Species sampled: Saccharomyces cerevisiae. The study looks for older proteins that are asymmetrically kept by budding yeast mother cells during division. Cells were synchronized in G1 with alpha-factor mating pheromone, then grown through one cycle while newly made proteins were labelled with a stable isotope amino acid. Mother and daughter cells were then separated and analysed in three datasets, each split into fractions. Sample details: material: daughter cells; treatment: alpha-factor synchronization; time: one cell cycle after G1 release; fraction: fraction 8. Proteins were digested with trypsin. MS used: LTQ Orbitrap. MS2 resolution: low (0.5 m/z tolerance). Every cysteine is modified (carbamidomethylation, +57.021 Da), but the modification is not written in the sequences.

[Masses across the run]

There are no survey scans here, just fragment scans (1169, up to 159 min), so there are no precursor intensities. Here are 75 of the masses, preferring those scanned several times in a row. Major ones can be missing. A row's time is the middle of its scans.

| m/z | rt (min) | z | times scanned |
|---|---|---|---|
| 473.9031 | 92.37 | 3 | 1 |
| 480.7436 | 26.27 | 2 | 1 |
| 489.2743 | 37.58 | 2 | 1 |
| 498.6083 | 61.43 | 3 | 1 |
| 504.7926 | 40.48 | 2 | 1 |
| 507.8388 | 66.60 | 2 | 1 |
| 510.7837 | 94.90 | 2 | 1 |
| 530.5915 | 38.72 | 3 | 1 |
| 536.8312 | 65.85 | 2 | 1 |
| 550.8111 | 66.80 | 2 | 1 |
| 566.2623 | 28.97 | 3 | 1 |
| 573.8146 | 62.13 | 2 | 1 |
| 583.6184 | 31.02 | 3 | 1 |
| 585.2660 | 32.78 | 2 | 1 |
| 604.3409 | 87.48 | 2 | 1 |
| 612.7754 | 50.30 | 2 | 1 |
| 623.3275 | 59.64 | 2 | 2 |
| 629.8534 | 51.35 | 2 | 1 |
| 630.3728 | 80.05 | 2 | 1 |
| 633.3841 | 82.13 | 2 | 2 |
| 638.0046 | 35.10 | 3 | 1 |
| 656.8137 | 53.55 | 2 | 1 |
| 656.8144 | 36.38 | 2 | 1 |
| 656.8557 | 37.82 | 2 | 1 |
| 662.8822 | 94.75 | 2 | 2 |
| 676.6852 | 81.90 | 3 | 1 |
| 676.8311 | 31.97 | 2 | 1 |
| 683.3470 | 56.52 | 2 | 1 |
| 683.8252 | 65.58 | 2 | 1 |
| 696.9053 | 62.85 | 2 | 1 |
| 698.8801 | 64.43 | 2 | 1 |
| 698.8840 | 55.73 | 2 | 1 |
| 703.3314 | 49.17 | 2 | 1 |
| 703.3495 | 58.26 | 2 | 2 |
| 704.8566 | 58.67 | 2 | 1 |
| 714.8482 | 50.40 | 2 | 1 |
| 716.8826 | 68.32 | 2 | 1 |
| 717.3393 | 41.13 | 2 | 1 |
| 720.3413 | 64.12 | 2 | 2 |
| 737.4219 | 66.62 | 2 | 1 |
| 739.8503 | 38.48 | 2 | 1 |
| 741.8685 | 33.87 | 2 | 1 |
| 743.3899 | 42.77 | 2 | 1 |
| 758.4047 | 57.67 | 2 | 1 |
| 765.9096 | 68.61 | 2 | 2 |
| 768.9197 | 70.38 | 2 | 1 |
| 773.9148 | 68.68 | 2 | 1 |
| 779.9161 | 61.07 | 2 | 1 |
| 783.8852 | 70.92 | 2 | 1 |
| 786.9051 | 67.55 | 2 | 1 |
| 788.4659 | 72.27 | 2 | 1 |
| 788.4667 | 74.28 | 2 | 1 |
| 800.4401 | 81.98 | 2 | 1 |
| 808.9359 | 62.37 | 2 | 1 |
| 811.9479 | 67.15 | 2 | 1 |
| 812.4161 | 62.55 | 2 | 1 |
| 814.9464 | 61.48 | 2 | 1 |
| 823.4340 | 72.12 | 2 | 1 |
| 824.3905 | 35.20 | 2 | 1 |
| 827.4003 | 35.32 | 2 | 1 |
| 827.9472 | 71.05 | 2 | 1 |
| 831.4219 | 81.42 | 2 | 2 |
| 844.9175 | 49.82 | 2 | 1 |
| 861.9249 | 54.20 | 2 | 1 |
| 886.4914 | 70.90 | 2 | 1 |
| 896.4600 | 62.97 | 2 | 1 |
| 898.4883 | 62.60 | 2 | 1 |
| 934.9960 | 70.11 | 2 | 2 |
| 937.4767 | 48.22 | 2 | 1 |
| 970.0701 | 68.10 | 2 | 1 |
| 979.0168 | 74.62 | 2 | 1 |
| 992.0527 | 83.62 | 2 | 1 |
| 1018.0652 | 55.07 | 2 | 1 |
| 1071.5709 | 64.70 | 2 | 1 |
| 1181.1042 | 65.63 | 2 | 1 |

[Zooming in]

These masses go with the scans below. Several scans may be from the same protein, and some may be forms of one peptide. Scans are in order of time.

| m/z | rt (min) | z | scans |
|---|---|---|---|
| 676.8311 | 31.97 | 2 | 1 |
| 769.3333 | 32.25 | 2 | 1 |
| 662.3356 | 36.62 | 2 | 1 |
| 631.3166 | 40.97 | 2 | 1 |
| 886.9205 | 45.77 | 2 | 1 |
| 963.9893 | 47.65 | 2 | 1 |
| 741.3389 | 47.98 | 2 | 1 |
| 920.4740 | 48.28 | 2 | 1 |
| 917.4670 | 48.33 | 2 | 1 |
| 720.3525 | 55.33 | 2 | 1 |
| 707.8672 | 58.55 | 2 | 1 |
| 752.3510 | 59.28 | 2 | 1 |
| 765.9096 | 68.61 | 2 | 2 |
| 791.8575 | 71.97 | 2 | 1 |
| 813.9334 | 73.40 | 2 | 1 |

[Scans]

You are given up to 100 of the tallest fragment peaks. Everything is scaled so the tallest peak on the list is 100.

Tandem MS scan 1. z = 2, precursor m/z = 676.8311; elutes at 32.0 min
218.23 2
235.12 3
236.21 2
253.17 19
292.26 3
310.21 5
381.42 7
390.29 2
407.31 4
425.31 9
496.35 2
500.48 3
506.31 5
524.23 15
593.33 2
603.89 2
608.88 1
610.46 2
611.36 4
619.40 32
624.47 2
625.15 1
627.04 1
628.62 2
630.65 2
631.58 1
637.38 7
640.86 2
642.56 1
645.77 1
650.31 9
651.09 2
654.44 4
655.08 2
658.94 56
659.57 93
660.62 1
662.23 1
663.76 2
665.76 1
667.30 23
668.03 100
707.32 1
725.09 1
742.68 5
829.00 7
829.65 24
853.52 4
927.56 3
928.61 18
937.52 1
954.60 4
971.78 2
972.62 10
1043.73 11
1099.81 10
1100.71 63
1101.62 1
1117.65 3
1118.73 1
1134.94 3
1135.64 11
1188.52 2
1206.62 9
First choice: DHGDVSNQLYAK(+6) (confident)
Protein: V-type proton ATPase subunit B (VMA2, P16140)
Assignments: 235.12 (b_2-18), 253.17 (b_2), 292.26 (b_3-18), 310.21 (b_3), 407.31 (b_4-18), 425.31 (b_4), 496.35 (a_5), 500.48 (y_4), 506.31 (b_5-18), 524.23 (b_5), 593.33 (b_6-18), 619.40 (y_11(2+)), 628.62 (y_5), 668.03 (precursor-18(2+)), 742.68 (y_6), 829.65 (y_7), 853.52 (b_8), 928.61 (y_8), 1043.73 (y_9), 1100.71 (y_10), 1101.62 (y_10 iso1)

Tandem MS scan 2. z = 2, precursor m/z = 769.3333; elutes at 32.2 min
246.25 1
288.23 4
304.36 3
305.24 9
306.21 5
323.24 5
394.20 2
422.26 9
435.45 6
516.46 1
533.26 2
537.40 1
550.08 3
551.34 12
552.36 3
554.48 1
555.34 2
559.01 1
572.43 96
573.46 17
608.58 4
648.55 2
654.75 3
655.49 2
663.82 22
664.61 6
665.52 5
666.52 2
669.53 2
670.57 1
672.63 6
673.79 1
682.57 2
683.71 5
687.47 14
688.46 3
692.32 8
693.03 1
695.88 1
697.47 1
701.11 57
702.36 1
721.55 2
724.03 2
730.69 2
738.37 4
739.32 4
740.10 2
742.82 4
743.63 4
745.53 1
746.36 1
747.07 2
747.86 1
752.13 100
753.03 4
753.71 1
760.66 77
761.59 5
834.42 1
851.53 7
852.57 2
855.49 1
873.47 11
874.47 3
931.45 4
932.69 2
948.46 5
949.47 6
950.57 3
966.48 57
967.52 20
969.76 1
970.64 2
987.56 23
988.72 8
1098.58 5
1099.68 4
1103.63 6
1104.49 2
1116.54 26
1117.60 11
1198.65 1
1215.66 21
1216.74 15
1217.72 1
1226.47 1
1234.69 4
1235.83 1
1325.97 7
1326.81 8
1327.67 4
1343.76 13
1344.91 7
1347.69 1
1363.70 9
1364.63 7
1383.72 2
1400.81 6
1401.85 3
First choice: HGQVENWDHMER (confident)
Protein: Actin-related protein 3 (ARP3, P47117)
Assignments: 304.36 (y_2), 305.24 (b_3-18), 323.24 (b_3), 422.26 (b_4), 435.45 (y_3), 551.34 (b_5), 552.36 (b_5 iso1), 572.43 (y_4), 573.46 (y_4 iso1), 608.58 (y_9(2+)), 687.47 (y_5), 688.46 (y_5 iso1), 701.11 (y_11(2+)), 760.66 (precursor-18(2+)), 851.53 (b_7), 852.57 (b_7 iso1), 873.47 (y_6), 874.47 (y_6 iso1), 948.46 (b_8-18), 949.47 (b_8-17), 950.57 (b_8-17 iso1), 966.48 (b_8), 967.52 (b_8 iso1), 987.56 (y_7), 988.72 (y_7 iso1), 1098.58 (y_8-18), 1099.68 (y_8-18 iso1), 1103.63 (b_9), 1104.49 (b_9 iso1), 1116.54 (y_8), 1117.60 (y_8 iso1), 1215.66 (y_9), 1216.74 (y_9 iso1), 1234.69 (b_10), 1235.83 (b_10 iso1), 1343.76 (y_10), 1344.91 (y_10 iso1), 1363.70 (b_11), 1364.63 (b_11 iso1), 1400.81 (y_11), 1401.85 (y_11 iso1)

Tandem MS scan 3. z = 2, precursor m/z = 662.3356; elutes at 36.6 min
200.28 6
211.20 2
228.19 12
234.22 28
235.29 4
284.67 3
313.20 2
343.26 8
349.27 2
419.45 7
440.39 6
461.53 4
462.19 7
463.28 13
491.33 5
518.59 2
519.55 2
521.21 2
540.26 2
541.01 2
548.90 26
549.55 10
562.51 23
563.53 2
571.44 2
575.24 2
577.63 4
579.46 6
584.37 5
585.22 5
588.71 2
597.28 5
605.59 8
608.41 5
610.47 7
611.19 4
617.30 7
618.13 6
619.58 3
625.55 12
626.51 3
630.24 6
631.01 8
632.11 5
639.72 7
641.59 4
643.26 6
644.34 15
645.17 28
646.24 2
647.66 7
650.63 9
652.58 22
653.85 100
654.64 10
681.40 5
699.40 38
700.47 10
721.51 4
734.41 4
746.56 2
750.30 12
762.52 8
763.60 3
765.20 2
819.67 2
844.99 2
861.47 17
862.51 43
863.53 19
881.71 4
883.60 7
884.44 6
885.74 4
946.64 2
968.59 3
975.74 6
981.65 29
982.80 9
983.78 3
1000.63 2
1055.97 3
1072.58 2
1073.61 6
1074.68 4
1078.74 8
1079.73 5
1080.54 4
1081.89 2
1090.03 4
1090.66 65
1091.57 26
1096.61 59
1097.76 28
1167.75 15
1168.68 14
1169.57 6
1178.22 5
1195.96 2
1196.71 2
First choice: NIDLYHVNDSK(+6) (probable)
Protein: Styryl dye vacuolar localization protein 3 (SVL3, Q03088)
Assignments: 200.28 (a_2), 211.20 (b_2-17), 228.19 (b_2), 343.26 (b_3), 548.90 (y_9(2+)), 605.59 (y_10(2+)), 981.65 (y_8), 982.80 (y_8 iso1), 1096.61 (y_9), 1097.76 (y_9 iso1)

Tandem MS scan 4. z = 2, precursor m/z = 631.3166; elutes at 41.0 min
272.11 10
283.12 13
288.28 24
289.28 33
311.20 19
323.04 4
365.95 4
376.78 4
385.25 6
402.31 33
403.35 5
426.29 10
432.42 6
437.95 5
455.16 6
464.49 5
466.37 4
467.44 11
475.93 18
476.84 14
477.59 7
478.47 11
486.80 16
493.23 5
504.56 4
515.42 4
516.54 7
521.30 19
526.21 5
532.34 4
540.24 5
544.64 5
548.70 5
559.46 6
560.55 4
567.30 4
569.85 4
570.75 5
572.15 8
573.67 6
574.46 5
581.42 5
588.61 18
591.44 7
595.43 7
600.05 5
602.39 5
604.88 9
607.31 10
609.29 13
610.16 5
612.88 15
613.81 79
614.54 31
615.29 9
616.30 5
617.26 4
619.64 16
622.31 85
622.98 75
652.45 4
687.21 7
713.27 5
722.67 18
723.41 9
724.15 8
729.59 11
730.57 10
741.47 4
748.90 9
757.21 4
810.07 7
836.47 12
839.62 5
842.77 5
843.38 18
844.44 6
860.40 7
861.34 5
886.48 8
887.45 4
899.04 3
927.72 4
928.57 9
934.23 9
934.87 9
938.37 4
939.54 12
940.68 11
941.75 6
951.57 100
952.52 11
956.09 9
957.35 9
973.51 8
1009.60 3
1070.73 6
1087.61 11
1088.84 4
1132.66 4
First choice: FYDNSNLINR(+6) (unlikely)
Protein: Protein CCC1 (CCC1, P47818), if the peptide is right
Assignments: 283.12 (a_2), 311.20 (b_2), 426.29 (b_3), 521.30 (y_4), 540.24 (b_4), 609.29 (b_5-18), 610.16 (b_5-18 iso1), 622.31 (precursor-18(2+)), 723.41 (b_6-18), 741.47 (b_6), 836.47 (y_7), 939.54 (a_8), 951.57 (y_8), 952.52 (y_8 iso1)

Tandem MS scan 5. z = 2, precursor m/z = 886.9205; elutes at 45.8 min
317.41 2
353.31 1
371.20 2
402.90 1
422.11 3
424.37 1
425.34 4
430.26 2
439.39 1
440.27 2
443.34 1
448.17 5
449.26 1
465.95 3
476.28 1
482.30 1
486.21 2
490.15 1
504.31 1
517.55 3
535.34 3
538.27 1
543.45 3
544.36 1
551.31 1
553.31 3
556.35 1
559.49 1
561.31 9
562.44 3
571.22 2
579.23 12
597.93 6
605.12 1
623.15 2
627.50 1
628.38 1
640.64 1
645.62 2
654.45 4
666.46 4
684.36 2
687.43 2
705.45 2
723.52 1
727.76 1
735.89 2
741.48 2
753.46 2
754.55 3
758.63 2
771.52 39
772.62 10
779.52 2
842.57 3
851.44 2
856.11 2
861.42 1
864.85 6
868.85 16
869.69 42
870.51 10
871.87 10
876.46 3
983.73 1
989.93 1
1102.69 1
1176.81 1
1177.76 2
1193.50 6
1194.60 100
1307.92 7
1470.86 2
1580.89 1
First choice: NTSYIPNNDNCLSVR(+6) (confident)
Protein: Ribosome biogenesis protein UTP30 (UTP30, P36144)
Assignments: 448.17 (b_4-18), 561.31 (b_5-18), 579.23 (b_5), 597.93 (y_10(2+)), 654.45 (y_11(2+)), 735.89 (y_12(2+)), 754.55 (y_6), 851.44 (y_7-18), 869.69 (y_7), 870.51 (y_7 iso1), 876.46 (a_8), 1177.76 (y_10-17), 1194.60 (y_10), 1307.92 (y_11)

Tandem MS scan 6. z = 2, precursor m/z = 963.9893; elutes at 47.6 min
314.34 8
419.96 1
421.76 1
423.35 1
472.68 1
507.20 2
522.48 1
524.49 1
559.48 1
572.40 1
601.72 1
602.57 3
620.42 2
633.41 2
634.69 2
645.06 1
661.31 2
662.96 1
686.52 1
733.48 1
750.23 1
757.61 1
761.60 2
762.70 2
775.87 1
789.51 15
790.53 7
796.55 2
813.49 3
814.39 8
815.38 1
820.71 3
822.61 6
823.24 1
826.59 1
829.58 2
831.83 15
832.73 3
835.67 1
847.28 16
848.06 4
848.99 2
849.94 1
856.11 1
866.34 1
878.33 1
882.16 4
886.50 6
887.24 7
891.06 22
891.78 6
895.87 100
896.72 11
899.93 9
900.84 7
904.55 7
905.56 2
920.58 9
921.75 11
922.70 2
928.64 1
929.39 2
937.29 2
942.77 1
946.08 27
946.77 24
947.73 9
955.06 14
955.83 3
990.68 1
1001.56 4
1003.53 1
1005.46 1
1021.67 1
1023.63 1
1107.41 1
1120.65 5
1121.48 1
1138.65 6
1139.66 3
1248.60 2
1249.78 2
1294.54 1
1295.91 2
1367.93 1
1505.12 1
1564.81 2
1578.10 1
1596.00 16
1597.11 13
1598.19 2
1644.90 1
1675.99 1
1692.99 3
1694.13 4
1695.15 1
First choice: HPPSFISQEDRPIFEK (confident)
Protein: Probable dipeptidyl peptidase 3 (YOL057W, Q08225)
Assignments: 314.34 (b_3-18), 661.31 (b_6-18), 789.51 (y_6), 790.53 (y_6 iso1), 847.28 (y_14(2+)), 891.06 (b_15(2+)), 895.87 (y_15(2+)), 904.55 (y_7), 905.56 (y_7 iso1), 955.06 (precursor-18(2+)), 1120.65 (b_10-18), 1138.65 (b_10), 1139.66 (b_10 iso1), 1248.60 (y_10), 1249.78 (y_10 iso1), 1596.00 (y_13), 1597.11 (y_13 iso1), 1692.99 (y_14), 1694.13 (y_14 iso1)

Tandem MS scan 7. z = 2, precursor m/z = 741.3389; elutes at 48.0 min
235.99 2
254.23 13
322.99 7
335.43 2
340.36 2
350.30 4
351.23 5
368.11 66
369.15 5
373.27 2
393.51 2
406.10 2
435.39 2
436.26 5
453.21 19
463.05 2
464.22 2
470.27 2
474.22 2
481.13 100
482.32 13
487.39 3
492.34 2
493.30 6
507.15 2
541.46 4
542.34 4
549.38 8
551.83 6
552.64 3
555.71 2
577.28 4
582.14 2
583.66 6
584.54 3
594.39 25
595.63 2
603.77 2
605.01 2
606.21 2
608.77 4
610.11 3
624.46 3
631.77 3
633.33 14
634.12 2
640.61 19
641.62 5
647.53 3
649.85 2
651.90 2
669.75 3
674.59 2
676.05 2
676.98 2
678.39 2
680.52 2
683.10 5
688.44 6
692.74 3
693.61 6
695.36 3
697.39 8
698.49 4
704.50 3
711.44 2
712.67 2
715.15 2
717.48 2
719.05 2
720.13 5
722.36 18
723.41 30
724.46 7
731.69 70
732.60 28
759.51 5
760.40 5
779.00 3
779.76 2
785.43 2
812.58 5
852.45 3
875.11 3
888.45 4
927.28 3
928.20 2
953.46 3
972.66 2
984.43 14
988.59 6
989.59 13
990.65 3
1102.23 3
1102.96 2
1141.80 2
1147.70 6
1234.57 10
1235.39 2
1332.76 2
First choice: CSSYGDLVTSQMK(+6) (probable)
Protein: ATP-dependent helicase FUN30 (FUN30, P31380)
Assignments: 470.27 (a_4), 481.13 (y_4-18 or b_4-17), 812.58 (y_7), 984.43 (y_9), 1234.57 (y_11), 1235.39 (y_11 iso1)

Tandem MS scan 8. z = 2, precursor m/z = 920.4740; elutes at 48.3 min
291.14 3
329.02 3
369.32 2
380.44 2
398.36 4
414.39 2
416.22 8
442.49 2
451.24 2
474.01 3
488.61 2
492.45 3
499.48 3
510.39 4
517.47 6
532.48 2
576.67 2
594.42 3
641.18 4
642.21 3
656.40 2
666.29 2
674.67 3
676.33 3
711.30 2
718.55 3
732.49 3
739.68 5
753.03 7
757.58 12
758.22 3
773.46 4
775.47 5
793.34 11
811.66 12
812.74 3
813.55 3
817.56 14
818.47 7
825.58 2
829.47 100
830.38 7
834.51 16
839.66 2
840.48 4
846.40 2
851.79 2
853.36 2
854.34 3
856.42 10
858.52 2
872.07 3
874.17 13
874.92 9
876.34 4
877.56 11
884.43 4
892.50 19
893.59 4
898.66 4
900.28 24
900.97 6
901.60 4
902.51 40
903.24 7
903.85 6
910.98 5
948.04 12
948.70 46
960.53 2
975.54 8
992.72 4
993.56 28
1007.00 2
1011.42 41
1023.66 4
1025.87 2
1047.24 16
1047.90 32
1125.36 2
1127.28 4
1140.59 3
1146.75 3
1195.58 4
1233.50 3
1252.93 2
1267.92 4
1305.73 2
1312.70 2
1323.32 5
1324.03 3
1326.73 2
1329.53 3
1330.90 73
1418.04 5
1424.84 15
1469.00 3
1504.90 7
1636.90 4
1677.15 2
First choice: TAYSSPSVVLPSQTPDGK(+6) (probable)
Protein: Dolichyl-diphosphooligosaccharide--protein glycosyltransferase subunit STT3 (STT3, P39007)
Assignments: 510.39 (b_5), 676.33 (b_7-18), 775.47 (b_8-18), 793.34 (b_8), 817.56 (y_8-18), 834.51 (y_16(2+)), 892.50 (b_9), 893.59 (b_9 iso1), 948.70 (y_9), 1047.90 (y_10), 1146.75 (y_11), 1312.70 (y_13-18), 1330.90 (y_13), 1504.90 (y_15)

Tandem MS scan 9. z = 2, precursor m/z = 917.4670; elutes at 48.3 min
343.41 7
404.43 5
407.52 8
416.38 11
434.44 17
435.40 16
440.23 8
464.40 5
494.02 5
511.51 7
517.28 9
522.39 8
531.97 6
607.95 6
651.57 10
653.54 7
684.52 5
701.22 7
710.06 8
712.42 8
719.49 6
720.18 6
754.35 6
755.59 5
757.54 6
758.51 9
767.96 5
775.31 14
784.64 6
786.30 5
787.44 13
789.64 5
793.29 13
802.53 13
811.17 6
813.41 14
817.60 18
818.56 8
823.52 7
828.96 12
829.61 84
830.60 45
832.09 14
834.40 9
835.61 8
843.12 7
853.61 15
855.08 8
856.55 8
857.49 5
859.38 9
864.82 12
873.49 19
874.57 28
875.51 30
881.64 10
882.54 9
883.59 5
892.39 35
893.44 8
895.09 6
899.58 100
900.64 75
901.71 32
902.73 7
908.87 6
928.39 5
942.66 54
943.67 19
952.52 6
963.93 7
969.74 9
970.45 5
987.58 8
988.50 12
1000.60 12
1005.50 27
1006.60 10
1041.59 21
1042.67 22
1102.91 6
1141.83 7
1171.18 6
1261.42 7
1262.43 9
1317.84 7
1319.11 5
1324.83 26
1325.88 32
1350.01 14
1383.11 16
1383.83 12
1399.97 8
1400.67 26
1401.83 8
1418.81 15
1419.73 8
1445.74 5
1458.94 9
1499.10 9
Compared with scan 8, this peptide measures about 6.01 Da lighter. The peaks in common include that scan's b_8 and b_9. Moved by the same mass: scan 8's y_9 to 942.66, y_10 to 1041.59, y_13 to 1324.83.
First choice: TAYSSPSVVLPSQTPDGK (probable)
Protein: Dolichyl-diphosphooligosaccharide--protein glycosyltransferase subunit STT3 (STT3, P39007)
Assignments: 416.38 (y_4), 517.28 (y_5), 775.31 (b_8-18), 793.29 (b_8), 829.61 (y_8), 830.60 (y_8 iso1), 874.57 (b_9-18), 892.39 (b_9), 893.44 (b_9 iso1), 942.66 (y_9), 943.67 (y_9 iso1), 987.58 (b_10-18), 1005.50 (b_10), 1006.60 (b_10 iso1), 1041.59 (y_10), 1317.84 (b_13), 1324.83 (y_13), 1400.67 (b_14-18), 1418.81 (b_14), 1419.73 (b_14 iso1)

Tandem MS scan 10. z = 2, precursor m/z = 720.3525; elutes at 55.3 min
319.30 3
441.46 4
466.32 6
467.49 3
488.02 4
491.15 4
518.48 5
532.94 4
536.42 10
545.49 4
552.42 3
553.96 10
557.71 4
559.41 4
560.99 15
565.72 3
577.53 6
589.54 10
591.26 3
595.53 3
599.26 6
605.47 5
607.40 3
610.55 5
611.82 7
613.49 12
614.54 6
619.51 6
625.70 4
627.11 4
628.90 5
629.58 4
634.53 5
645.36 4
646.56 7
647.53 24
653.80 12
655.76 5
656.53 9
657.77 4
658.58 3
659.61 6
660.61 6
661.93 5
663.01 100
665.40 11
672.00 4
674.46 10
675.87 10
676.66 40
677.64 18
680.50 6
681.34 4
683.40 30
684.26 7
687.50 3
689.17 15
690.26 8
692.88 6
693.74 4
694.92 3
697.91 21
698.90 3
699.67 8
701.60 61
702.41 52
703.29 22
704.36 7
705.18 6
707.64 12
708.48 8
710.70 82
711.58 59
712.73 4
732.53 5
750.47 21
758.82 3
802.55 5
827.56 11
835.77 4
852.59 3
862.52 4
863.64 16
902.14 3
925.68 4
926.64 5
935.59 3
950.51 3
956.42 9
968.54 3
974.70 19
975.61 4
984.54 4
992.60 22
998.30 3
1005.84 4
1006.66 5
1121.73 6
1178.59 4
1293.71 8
First choice: DGFKEIHFFGDK (confident)
Protein: Phosphomannomutase (SEC53, P07283)
Assignments: 319.30 (y_3), 466.32 (y_4), 559.41 (b_5-18), 560.99 (y_9(2+)), 577.53 (b_5), 595.53 (y_5-18), 613.49 (y_5), 614.54 (y_5 iso1), 647.53 (b_11(2+)), 663.01 (y_11(2+)), 732.53 (y_6-18), 750.47 (y_6), 827.56 (b_7), 863.64 (y_7), 974.70 (b_8), 992.60 (y_8), 1121.73 (b_9), 1293.71 (b_11)

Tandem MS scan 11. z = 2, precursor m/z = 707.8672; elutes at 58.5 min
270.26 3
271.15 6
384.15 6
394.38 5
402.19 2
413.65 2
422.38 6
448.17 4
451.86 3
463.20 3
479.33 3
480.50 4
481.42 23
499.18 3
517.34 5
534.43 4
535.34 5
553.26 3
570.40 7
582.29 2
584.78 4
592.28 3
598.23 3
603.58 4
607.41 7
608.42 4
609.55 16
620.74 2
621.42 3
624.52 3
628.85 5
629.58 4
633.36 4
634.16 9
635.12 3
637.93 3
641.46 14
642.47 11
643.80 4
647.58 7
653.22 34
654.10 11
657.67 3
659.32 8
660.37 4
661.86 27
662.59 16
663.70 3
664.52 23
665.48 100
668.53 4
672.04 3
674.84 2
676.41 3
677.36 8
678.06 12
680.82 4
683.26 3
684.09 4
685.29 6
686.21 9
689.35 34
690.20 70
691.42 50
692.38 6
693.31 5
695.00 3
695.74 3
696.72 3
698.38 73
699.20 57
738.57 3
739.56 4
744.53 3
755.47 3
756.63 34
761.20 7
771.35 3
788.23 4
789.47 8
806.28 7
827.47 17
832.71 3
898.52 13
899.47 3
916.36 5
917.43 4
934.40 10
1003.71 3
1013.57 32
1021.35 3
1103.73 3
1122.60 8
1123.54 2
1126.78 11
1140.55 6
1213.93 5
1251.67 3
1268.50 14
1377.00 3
First choice: NSSIDAAFQSLQK(+6) (confident)
Protein: ATP synthase subunit 5, mitochondrial (ATP5, P09457)
Assignments: 271.15 (b_3-18), 394.38 (y_3), 402.19 (b_4), 481.42 (y_4), 517.34 (b_5), 570.40 (b_6-18), 609.55 (y_5), 641.46 (b_7-18), 659.32 (b_7), 660.37 (b_7 iso1), 698.38 (precursor-18(2+)), 738.57 (y_6-18), 739.56 (y_6-17), 756.63 (y_6), 789.47 (b_8-17), 827.47 (y_7), 898.52 (y_8), 899.47 (y_8 iso1), 934.40 (b_9), 1013.57 (y_9), 1126.78 (y_10)

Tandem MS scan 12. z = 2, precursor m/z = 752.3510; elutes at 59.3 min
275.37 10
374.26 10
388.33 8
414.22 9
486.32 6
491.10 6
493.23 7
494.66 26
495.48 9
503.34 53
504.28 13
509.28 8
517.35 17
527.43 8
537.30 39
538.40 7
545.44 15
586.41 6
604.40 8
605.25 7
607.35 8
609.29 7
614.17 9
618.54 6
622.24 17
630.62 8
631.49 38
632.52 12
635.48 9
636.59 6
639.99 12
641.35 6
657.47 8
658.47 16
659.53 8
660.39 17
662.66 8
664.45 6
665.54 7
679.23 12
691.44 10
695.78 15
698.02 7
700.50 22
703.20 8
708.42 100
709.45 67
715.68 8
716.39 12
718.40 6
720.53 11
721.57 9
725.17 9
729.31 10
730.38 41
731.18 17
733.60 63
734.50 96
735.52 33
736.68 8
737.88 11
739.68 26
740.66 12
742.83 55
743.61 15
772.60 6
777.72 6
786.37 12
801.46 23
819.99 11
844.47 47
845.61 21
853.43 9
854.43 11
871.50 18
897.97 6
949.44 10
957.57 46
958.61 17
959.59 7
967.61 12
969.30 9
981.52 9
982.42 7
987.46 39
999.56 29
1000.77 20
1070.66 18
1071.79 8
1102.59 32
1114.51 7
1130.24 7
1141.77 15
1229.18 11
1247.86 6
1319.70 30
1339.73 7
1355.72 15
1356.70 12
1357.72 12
First choice: IAGCDWTYYVQK (confident)
Protein: Fork head protein homolog 1 (FKH1, P40466)
Assignments: 275.37 (y_2), 374.26 (y_3), 517.35 (b_5), 537.30 (y_4), 538.40 (y_4 iso1), 660.39 (y_10(2+)), 700.50 (y_5), 703.20 (b_6), 786.37 (b_7-18), 801.46 (y_6), 949.44 (b_8-18), 967.61 (b_8), 987.46 (y_7), 1102.59 (y_8), 1319.70 (y_10), 1339.73 (b_11-18), 1357.72 (b_11)

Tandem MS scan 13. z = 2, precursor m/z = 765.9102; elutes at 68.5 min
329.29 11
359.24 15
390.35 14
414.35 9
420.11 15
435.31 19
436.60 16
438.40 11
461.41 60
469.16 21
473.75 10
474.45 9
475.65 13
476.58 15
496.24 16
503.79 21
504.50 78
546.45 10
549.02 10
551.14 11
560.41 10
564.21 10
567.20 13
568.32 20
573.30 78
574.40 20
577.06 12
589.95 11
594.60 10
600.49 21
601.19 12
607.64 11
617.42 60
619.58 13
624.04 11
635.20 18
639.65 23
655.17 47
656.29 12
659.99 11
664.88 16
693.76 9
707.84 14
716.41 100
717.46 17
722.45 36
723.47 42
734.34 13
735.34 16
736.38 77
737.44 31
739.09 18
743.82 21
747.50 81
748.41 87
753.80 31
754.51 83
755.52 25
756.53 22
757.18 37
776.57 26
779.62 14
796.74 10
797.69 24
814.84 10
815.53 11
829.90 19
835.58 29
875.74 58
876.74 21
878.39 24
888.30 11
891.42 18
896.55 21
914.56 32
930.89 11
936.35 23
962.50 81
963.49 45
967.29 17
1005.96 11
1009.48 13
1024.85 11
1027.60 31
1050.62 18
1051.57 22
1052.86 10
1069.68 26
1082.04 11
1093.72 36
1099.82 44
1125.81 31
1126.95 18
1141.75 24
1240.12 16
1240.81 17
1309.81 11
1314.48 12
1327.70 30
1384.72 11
First choice: unknown

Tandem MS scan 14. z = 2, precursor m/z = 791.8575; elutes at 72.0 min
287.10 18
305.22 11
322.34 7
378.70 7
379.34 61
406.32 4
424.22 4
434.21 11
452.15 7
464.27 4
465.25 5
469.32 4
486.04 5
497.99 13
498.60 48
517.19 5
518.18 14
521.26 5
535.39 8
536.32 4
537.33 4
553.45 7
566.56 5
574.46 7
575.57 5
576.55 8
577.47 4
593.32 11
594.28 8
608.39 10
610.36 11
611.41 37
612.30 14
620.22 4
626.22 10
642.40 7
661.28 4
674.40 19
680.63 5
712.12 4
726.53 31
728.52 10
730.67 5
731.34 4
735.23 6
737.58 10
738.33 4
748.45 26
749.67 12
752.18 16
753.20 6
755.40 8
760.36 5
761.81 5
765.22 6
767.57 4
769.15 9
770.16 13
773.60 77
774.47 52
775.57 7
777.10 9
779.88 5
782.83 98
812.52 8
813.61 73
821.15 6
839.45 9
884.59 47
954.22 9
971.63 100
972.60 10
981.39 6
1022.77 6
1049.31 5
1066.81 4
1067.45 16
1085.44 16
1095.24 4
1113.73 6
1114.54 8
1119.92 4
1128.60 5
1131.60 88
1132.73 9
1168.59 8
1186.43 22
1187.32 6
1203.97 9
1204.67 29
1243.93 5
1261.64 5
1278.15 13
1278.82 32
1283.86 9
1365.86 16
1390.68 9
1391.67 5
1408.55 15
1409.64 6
First choice: CGSFCSASDILGFR(+6) (confident)
Protein: Nucleoporin NUP170 (NUP170, P38181)
Assignments: 287.10 (b_3-18), 305.22 (b_3), 424.22 (a_4), 434.21 (b_4-18), 452.15 (b_4), 498.60 (y_4), 566.56 (y_10(2+)), 611.41 (y_5), 712.12 (y_13(2+)), 726.53 (y_6), 770.16 (b_7), 782.83 (precursor-18(2+)), 813.61 (y_7), 839.45 (b_8-18), 884.59 (y_8), 971.63 (y_9), 972.60 (y_9 iso1), 1067.45 (b_10-18), 1085.44 (b_10), 1113.73 (y_10-18), 1114.54 (y_10-17), 1131.60 (y_10), 1132.73 (y_10 iso1), 1261.64 (y_11-17), 1278.82 (y_11), 1365.86 (y_12)

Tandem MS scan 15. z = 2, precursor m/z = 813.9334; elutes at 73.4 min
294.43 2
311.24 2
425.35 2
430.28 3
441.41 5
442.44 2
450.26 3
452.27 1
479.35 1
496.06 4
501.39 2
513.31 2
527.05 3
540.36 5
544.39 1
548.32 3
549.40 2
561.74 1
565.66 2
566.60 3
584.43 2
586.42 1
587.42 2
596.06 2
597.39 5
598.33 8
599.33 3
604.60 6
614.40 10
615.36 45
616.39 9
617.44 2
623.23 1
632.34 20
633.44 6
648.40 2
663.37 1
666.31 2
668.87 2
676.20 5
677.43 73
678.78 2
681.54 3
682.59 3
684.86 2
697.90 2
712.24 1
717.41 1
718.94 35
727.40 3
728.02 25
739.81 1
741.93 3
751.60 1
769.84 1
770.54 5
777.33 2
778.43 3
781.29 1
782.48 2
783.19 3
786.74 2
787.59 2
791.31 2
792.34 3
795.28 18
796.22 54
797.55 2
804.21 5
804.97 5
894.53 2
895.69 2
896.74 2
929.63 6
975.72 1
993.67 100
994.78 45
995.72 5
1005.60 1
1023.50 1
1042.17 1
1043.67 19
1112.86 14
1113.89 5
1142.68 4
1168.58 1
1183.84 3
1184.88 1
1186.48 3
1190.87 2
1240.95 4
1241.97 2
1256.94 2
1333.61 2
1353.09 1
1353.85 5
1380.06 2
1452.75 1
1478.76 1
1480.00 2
First choice: ATTPNVNDPIYFLR(+6) (confident)
Protein: Sec sixty-one protein homolog (SSH1, P38353)
Assignments: 441.41 (y_3), 442.44 (y_3 iso1), 584.43 (b_6), 587.42 (y_4-17), 604.60 (y_4), 677.43 (y_11(2+)), 681.54 (b_7-17), 718.94 (y_12-18(2+)), 728.02 (y_12(2+)), 929.63 (y_7), 1043.67 (y_8), 1142.68 (y_9), 1333.61 (b_12), 1353.85 (y_11)

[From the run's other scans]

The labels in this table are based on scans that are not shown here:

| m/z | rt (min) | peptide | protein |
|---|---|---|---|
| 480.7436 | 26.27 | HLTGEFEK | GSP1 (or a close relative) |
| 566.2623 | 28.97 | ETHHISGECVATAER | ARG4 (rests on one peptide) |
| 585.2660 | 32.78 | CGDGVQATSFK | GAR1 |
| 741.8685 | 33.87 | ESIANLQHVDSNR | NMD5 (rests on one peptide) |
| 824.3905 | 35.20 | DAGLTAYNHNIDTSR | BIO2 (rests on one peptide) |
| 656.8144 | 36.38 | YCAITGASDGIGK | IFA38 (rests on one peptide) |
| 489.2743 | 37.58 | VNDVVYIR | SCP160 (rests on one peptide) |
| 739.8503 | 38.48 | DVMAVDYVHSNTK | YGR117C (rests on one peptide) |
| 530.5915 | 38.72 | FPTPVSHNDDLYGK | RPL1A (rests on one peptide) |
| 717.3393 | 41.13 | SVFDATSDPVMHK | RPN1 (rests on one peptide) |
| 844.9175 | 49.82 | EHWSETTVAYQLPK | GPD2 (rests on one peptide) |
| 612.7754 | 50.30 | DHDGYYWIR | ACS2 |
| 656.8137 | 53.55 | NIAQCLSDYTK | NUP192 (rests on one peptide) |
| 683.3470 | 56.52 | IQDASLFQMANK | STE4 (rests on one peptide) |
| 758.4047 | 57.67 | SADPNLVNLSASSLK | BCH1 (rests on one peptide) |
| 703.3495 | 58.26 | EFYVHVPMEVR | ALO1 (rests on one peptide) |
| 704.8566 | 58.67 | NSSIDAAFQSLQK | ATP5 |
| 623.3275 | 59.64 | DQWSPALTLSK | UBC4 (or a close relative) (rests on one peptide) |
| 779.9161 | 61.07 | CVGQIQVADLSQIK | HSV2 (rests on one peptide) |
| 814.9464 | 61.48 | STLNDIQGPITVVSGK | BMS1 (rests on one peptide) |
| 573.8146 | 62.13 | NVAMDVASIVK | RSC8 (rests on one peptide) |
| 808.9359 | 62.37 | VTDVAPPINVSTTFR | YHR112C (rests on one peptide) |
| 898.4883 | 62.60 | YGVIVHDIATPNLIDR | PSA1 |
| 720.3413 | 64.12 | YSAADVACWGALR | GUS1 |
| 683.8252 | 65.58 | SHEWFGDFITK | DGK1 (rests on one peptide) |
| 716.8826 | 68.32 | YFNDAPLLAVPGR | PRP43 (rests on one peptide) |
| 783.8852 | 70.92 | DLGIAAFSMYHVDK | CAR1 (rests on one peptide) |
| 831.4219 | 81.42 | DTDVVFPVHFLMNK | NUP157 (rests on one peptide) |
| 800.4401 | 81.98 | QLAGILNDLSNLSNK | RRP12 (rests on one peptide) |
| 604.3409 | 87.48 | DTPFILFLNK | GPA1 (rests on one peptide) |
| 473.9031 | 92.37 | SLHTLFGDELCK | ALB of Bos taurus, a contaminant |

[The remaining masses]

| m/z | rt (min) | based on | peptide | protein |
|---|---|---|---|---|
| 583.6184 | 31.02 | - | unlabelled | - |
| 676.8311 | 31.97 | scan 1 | DHGDVSNQLYAK(+6) | VMA2 |
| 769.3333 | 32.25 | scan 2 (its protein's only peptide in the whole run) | HGQVENWDHMER | ARP3 (rests on one peptide) |
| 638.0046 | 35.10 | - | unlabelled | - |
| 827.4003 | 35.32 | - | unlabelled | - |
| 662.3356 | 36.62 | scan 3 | NIDLYHVNDSK(+6) | SVL3 |
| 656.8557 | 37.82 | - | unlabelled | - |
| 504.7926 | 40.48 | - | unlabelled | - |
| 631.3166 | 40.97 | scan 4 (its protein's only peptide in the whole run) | FYDNSNLINR(+6) (only a guess) | CCC1, if the peptide is right (rests on one peptide) |
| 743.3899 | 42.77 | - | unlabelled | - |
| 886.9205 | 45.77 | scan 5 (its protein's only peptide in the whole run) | NTSYIPNNDNCLSVR(+6) | UTP30 (rests on one peptide) |
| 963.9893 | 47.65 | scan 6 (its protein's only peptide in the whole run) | HPPSFISQEDRPIFEK | YOL057W (rests on one peptide) |
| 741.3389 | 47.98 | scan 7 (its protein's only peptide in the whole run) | CSSYGDLVTSQMK(+6) | FUN30 (rests on one peptide) |
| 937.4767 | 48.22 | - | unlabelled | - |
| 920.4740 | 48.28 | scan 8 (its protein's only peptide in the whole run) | TAYSSPSVVLPSQTPDGK(+6) | STT3 (rests on one peptide) |
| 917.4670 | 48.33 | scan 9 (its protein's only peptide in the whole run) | TAYSSPSVVLPSQTPDGK | STT3 (rests on one peptide) |
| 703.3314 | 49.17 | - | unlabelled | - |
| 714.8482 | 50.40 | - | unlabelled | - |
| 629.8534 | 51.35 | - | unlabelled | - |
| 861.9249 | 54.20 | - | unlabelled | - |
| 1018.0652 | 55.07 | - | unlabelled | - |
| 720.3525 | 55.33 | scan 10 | DGFKEIHFFGDK | SEC53 |
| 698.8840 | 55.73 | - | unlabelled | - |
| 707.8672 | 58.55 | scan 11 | NSSIDAAFQSLQK(+6) | ATP5 |
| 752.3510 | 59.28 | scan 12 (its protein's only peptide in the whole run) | IAGCDWTYYVQK | FKH1 (rests on one peptide) |
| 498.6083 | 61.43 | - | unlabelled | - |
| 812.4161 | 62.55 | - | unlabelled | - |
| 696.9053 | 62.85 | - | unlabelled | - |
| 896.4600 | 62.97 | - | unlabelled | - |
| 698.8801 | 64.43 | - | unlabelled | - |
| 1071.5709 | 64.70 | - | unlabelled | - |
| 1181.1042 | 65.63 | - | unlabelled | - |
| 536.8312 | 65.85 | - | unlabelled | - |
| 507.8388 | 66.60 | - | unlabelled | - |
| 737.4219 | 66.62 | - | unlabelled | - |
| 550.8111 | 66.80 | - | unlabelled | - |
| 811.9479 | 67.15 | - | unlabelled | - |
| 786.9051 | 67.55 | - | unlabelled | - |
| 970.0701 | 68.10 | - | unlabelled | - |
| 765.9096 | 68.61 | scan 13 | unlabelled | - |
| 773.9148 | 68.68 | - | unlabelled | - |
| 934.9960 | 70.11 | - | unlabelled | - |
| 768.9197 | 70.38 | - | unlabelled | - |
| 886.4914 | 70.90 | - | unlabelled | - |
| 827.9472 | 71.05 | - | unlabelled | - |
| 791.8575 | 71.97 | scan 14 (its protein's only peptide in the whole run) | CGSFCSASDILGFR(+6) | NUP170 (rests on one peptide) |
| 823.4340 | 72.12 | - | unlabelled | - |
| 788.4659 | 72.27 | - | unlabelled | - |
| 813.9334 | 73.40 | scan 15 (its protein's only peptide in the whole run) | ATTPNVNDPIYFLR(+6) | SSH1 (rests on one peptide) |
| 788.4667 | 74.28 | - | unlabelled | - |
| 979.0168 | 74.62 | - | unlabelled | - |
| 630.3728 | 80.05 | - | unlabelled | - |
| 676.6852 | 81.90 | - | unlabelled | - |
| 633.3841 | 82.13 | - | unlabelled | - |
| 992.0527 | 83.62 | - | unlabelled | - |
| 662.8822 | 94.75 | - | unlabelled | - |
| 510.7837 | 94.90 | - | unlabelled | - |